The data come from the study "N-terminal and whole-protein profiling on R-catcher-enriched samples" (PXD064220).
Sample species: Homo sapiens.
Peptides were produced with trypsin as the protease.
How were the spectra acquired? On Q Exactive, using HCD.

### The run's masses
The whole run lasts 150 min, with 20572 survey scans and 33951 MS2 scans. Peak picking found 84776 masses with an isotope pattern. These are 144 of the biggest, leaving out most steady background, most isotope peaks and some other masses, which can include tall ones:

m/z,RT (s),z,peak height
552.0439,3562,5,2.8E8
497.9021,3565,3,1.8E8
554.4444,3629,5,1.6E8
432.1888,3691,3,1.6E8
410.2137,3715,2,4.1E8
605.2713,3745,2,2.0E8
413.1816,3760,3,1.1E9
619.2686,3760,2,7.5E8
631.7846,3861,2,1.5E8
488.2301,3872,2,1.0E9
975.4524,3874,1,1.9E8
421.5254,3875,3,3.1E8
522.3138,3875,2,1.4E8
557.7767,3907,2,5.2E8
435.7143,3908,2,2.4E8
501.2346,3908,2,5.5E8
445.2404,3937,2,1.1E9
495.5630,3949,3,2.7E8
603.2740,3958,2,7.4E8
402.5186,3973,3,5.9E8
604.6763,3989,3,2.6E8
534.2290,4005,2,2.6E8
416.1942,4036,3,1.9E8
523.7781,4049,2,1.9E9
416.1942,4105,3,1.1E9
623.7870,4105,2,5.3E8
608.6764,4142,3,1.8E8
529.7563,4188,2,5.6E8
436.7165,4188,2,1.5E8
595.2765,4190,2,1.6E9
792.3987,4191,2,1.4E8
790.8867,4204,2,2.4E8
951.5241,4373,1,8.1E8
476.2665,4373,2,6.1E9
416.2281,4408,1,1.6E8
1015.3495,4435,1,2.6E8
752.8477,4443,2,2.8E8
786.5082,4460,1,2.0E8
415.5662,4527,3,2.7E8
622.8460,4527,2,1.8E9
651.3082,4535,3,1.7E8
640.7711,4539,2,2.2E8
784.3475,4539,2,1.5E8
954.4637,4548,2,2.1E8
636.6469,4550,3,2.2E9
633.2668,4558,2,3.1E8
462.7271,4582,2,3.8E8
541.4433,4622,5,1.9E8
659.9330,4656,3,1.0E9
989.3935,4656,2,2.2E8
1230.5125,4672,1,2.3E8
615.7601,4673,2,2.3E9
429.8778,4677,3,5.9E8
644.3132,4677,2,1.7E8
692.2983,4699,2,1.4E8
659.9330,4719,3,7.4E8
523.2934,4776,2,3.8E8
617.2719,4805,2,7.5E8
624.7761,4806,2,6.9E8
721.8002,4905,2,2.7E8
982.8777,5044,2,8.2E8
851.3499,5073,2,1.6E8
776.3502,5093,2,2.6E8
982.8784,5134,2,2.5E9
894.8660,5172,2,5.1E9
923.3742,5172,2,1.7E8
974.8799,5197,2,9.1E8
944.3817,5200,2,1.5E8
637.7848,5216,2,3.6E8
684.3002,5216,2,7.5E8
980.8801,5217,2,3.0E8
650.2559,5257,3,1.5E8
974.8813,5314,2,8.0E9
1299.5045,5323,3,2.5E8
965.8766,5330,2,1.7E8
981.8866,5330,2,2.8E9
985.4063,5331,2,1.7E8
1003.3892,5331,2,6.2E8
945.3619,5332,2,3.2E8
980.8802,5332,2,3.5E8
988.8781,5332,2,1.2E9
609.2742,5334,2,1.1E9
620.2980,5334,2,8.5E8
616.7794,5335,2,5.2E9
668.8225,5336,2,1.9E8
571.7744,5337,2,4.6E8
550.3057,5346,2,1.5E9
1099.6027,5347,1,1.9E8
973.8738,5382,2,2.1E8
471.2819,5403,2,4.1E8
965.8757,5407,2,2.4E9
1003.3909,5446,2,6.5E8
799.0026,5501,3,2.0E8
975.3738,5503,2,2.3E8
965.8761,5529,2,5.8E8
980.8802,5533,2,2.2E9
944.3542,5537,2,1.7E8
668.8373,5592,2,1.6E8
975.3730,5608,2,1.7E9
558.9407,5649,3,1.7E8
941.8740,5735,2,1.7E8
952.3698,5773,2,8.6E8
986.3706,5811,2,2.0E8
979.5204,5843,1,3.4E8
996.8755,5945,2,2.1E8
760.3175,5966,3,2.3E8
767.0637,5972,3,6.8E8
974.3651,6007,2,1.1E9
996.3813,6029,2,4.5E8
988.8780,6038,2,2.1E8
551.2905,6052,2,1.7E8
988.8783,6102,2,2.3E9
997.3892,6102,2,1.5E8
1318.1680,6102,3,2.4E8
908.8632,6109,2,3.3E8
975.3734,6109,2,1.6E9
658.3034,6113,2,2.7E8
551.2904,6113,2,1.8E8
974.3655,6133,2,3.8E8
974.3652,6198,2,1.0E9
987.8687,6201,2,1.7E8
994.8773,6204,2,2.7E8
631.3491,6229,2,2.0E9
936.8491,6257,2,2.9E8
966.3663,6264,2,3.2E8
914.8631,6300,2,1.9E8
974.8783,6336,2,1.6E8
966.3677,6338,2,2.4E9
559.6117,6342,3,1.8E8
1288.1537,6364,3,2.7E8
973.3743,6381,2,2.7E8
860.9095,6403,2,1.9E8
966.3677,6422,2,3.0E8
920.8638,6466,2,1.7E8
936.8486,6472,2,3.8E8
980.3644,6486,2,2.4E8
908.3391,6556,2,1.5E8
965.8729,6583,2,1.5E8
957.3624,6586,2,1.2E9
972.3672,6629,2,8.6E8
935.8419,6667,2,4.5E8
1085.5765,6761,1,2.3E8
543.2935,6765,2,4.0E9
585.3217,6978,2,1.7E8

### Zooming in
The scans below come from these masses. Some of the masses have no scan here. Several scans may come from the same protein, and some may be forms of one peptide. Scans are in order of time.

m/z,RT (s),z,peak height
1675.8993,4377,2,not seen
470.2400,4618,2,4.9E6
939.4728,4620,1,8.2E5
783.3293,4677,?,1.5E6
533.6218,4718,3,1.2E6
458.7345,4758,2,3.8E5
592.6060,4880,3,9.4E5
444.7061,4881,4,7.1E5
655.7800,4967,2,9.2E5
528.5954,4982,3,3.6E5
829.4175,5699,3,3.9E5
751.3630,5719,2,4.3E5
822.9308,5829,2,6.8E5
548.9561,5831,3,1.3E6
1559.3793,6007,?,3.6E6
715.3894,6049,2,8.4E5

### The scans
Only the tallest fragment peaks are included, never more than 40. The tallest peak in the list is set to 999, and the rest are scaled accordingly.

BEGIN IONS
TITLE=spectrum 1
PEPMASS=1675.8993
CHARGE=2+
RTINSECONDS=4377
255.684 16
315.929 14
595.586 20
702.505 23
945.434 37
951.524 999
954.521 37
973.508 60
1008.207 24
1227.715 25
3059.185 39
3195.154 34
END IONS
Leading candidate: DLLERFRTTM[Oxidation]LQDSIHVVINGFFPGISVK via the M+2 peak 30%; DLLERFRTTM[Oxidation]LQDSIHVVIN[Deamidated]GFFPGISVK via the M+1 peak 25%
Protein: Origin recognition complex subunit 2 (ORC2, Q13416), if the peptide is right
Assignments, assuming the first: y9 = 951.524

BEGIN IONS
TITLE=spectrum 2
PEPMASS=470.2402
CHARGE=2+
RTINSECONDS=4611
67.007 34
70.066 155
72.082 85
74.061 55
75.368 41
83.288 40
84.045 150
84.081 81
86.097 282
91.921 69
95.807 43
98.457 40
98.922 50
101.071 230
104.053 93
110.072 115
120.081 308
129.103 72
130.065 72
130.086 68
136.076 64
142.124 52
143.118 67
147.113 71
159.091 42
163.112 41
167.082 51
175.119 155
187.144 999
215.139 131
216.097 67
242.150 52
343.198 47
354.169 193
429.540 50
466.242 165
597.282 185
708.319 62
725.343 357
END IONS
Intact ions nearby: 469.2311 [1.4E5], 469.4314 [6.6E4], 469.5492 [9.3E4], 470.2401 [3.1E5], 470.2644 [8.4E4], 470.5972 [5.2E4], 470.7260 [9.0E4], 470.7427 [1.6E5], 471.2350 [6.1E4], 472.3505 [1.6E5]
Leading candidate: TIQMGSFR 95%
Protein: Protein canopy homolog 2 (CNPY2, Q9Y2B0)
Assignments: a1 = 74.061, imm Q-NH3 = 84.045, imm L/I = 86.097, imm Q = 101.071, imm M = 104.053, imm F = 120.081, y1 = 175.119, a2 = 187.144, b2 = 215.139, internal IQ = 242.150, b3 = 343.198, y6-H2O++ = 354.169, y4 = 466.242, y5 = 597.282, y6-NH3 = 708.319, y6 = 725.343

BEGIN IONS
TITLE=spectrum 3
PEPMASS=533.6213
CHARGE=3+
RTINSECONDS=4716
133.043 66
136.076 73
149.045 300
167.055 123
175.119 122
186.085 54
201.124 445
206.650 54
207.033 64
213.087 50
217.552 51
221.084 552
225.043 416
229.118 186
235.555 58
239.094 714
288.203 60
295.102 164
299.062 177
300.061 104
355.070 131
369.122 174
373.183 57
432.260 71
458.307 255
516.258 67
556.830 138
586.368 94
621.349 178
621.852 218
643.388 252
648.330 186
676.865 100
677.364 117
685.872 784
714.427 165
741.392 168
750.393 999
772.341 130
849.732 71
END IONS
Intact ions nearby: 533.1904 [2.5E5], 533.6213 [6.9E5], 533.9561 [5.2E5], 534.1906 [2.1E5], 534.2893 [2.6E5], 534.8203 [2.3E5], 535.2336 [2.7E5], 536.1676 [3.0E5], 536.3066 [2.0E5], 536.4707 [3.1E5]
Leading candidate: VEEERELAGQGLLR 99%
Protein: Pleckstrin homology-like domain family B member 1 (PHLDB1, Q86UU1)
Assignments: y1 = 175.119, internal GQ = 186.085, a2 = 201.124, b2 = 229.118, y2 = 288.203, y4 = 458.307, y10++ = 556.830, y5 = 586.368, y11++ = 621.349, y11++ iso1 = 621.852, y6 = 643.388, y12-H2O++ = 676.865, y12-NH3++ = 677.364, y12++ = 685.872, y7 = 714.427, y13-H2O++ = 741.392, y13++ = 750.393, b6 = 772.341

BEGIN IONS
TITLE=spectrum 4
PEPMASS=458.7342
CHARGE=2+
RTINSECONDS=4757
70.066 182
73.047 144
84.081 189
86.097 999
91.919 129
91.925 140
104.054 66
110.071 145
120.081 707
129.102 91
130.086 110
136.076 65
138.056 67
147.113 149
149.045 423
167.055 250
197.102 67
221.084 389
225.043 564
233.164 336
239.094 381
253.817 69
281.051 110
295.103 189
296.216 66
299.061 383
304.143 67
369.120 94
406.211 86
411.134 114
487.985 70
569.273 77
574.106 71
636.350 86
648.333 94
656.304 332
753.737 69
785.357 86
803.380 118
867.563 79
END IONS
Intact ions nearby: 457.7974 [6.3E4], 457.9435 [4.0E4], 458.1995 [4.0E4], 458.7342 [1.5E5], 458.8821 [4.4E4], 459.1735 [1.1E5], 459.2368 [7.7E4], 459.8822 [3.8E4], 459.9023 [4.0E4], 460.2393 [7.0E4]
Leading candidate: LFSYC[Carbamidomethyl]VK 90%
Protein: E3 ubiquitin-protein ligase UBR4 (UBR4, Q5T4S7)
Assignments: imm K-NH3 = 84.081, imm L/I = 86.097, imm F = 120.081, y1-H2O = 129.102, y1-NH3 = 130.086, imm Y = 136.076, y1 = 147.113, a2 = 233.164, y3 = 406.211, internal SYC[Carbamidomethyl] = 411.134, y4 = 569.273, y5 = 656.304, y6-H2O = 785.357, y6 = 803.380

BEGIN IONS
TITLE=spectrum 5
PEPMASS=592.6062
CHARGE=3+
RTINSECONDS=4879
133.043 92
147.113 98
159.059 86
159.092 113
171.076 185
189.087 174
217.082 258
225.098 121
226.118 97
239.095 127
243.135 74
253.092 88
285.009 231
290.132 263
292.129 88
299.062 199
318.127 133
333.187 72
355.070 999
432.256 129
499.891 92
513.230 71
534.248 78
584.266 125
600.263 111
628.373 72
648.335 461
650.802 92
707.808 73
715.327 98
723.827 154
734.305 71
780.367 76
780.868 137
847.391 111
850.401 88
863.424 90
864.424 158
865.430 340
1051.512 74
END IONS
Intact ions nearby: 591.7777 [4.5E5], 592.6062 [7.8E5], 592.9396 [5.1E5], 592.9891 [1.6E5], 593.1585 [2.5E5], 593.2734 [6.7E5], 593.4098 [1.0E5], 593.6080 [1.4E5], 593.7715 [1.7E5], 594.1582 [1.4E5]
Leading candidate: TDLC[Carbamidomethyl]DHALHISHDEL 90%
Protein: Protein canopy homolog 2 (CNPY2, Q9Y2B0)
Assignments: imm C(cam) = 133.043, a2 = 189.087, b2 = 217.082, y2-H2O = 243.135, y4 = 513.230, y5 = 600.263, y12++ = 723.827, y13++ = 780.367, y13++ iso1 = 780.868, y7 = 850.401

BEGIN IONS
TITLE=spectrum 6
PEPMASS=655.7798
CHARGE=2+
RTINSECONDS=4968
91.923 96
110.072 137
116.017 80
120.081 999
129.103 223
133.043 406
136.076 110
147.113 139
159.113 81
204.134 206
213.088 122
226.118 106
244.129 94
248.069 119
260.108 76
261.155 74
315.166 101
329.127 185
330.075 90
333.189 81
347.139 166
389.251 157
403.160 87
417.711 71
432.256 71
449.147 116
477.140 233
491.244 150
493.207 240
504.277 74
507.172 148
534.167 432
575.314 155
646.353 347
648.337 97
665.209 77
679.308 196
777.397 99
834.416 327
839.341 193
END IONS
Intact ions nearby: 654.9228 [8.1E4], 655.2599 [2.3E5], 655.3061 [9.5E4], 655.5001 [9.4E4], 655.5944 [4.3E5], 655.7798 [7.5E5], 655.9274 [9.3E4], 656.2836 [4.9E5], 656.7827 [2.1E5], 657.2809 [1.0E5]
Leading candidate: C[Pyro-carbamidomethyl]ADFGMAADKNK 70%
Protein: Propionyl-CoA carboxylase beta chain, mitochondrial (PCCB, P05166), if the peptide is right
Assignments: a1 = 116.017, imm F = 120.081, y1-H2O = 129.103, y1 = 147.113, y2-NH3 = 244.129, internal GMA = 260.108, y2 = 261.155, y6-NH3++ = 315.166, b3 = 330.075, y3 = 389.251, y8++ = 417.711, a4 = 449.147, b4 = 477.140, y9++ = 491.244, y4 = 504.277, b5 = 534.167, y5 = 575.314, y6 = 646.353, b6 = 665.209, y7 = 777.397, y8 = 834.416

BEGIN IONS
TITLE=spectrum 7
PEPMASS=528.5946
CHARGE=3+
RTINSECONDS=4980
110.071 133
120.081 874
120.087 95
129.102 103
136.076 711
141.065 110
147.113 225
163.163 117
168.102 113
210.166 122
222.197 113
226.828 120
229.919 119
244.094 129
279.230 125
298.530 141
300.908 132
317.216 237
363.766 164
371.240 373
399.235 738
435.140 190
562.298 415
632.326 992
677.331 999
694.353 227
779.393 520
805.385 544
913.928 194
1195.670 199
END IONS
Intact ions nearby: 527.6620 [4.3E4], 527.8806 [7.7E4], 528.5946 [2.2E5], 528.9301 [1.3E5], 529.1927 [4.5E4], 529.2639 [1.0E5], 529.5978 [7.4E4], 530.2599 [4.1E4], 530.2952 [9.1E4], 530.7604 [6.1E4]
Leading candidate: REIYDQFGEEGLK 99%
Protein: DnaJ homolog subfamily B member 4 (DNAJB4, Q9UDY4)
Assignments: imm F = 120.081, y1-H2O = 129.102, imm Y = 136.076, y1 = 147.113, internal DQ = 244.094, y3 = 317.216, a3 = 371.240, b3 = 399.235, b4 = 562.298, y6 = 632.326, b5 = 677.331, y7 = 779.393, b6 = 805.385

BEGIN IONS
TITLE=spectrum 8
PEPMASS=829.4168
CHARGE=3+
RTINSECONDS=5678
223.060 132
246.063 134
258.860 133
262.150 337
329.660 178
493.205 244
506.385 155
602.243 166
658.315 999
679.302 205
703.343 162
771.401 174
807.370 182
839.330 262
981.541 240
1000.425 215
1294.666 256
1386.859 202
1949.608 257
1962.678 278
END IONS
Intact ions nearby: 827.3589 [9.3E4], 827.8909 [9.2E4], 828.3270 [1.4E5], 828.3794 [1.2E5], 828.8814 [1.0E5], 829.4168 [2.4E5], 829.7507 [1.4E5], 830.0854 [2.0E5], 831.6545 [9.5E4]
Leading candidate: VPAGVQELTHC[Carbamidomethyl]PDTPLLPPSDSR 60%
Protein: Isoform 6 of Ankyrin repeat and KH domain-containing protein 1 (ANKHD1, Q8IWZ3-6), if the peptide is right
Assignments: y2 = 262.150, y6++ = 329.660, y6 = 658.315, y7 = 771.401, y9 = 981.541, y12 = 1294.666

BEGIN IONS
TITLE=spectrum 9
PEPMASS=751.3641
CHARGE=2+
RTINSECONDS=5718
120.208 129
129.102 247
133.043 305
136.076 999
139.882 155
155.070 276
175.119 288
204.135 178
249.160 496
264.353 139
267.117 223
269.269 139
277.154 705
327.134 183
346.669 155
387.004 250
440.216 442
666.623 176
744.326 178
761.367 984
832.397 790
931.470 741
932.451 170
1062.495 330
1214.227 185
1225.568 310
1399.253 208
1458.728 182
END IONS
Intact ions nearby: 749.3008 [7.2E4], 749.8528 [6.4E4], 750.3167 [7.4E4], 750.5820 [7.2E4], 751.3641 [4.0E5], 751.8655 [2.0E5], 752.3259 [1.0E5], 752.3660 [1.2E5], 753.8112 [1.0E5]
Leading candidate: LYYMVAPSAEAMR 99%
Protein: Pleckstrin homology-like domain family B member 1 (PHLDB1, Q86UU1)
Assignments: imm Y = 136.076, y1 = 175.119, a2 = 249.160, b2 = 277.154, internal YY = 327.134, b3 = 440.216, y7-NH3 = 744.326, y7 = 761.367, y8 = 832.397, y9 = 931.470, y10 = 1062.495, y11 = 1225.568

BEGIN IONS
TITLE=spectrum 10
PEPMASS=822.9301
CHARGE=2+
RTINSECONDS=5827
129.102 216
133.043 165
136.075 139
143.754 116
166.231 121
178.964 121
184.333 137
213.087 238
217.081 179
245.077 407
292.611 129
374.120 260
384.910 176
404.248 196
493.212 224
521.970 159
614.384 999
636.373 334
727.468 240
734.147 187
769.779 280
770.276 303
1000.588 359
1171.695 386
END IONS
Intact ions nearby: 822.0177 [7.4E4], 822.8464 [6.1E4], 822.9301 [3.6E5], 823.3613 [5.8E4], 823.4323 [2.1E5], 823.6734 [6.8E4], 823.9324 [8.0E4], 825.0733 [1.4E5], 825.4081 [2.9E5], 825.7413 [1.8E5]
Leading candidate: DEETGLC[Carbamidomethyl]LLPLKEK 90%
Protein: Desmoplakin (DSP, P15924)
Assignments: y1-H2O = 129.102, imm C(cam) = 133.043, a2 = 217.081, b2 = 245.077, b3 = 374.120, y3 = 404.248, y5 = 614.384, y11++ = 636.373, y6 = 727.468, y8 = 1000.588

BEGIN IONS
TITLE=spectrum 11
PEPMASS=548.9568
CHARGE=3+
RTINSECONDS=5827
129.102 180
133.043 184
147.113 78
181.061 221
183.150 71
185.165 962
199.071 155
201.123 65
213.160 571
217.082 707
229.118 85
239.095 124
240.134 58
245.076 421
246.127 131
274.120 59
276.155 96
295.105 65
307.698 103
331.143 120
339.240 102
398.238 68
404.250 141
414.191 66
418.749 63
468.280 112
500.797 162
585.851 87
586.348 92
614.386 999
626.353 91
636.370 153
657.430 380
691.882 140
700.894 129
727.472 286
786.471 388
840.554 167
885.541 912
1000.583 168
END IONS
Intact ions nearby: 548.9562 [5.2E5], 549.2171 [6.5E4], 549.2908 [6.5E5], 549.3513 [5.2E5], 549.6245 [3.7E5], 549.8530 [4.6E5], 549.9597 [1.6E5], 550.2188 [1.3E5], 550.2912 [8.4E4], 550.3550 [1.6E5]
The same neutral mass as scan 10, at another charge and at about the same time. Recurring here: that scan's b2, y3, y5, y6, y8 and y11++.
Leading candidate: DEETGLC[Carbamidomethyl]LLPLKEK 99%
Protein: Desmoplakin (DSP, P15924)
Assignments: y1-H2O = 129.102, imm C(cam) = 133.043, y1 = 147.113, a2 = 217.082, b2 = 245.076, internal LC[Carbamidomethyl]-CO = 246.127, internal LC[Carbamidomethyl] = 274.120, y2 = 276.155, y5++ = 307.698, internal GLC[Carbamidomethyl] = 331.143, internal PLK = 339.240, y3 = 404.250, internal PLKE = 468.280, y8++ = 500.797, y10++ = 585.851, y10++ iso1 = 586.348, y5 = 614.386, y11++ = 636.370, y12-H2O++ = 691.882, y12++ = 700.894, y6 = 727.472, y7 = 840.554, y8 = 1000.583

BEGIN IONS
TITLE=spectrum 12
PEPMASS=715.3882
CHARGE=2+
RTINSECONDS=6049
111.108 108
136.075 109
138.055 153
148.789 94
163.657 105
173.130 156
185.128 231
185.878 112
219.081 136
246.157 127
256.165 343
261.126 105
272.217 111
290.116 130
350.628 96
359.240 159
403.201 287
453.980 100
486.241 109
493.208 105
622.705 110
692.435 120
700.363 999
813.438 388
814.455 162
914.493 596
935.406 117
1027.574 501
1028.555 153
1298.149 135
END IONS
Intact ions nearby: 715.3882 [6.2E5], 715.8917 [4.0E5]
Leading candidate: LAAM[Oxidation]LTLPEDLAR 99%
Protein: [Pyruvate dehydrogenase [acetyl-transferring]]-phosphatase 2, mitochondrial (PDP2, Q9P2J9)
Assignments: b2 = 185.128, internal AM[Oxidation] = 219.081, y2 = 246.157, b3 = 256.165, internal M[Oxidation]L = 261.126, internal AAM[Oxidation] = 290.116, y3 = 359.240, b4 = 403.201, y6 = 700.363, y7 = 813.438, y8 = 914.493, y9 = 1027.574

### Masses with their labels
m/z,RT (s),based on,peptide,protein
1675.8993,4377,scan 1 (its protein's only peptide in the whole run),DLLERFRTTM[Oxidation]LQDSIHVVINGFFPGISVK via the M+2 peak (only a guess),"ORC2, if the peptide is right (rests on one peptide)"
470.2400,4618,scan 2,TIQMGSFR,CNPY2
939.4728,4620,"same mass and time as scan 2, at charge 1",TIQMGSFR,CNPY2
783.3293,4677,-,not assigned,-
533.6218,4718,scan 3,VEEERELAGQGLLR,PHLDB1
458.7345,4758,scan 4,LFSYC[Carbamidomethyl]VK,UBR4
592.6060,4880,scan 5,TDLC[Carbamidomethyl]DHALHISHDEL,CNPY2
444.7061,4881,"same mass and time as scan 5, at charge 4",TDLC[Carbamidomethyl]DHALHISHDEL,CNPY2
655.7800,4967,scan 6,C[Pyro-carbamidomethyl]ADFGMAADKNK (uncertain),"PCCB, if the peptide is right"
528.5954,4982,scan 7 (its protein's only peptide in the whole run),REIYDQFGEEGLK,DNAJB4 (rests on one peptide)
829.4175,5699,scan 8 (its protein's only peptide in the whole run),VPAGVQELTHC[Carbamidomethyl]PDTPLLPPSDSR (uncertain),"ANKHD1, if the peptide is right (rests on one peptide)"
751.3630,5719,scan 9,LYYMVAPSAEAMR,PHLDB1
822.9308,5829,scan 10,DEETGLC[Carbamidomethyl]LLPLKEK,DSP
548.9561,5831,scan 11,DEETGLC[Carbamidomethyl]LLPLKEK,DSP
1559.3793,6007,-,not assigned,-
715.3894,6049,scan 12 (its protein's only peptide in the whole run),LAAM[Oxidation]LTLPEDLAR,PDP2 (rests on one peptide)

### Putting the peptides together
- Scans 2 and 5: 2 peptides of Protein canopy homolog 2 (CNPY2, Q9Y2B0). These scans cover residues 50-57 and 168-182 of its 182 residues.
- Scans 3 and 9: 2 peptides of Pleckstrin homology-like domain family B member 1 (PHLDB1, Q86UU1). These scans cover residues 819-832 and 1347-1359 of its 1377 residues.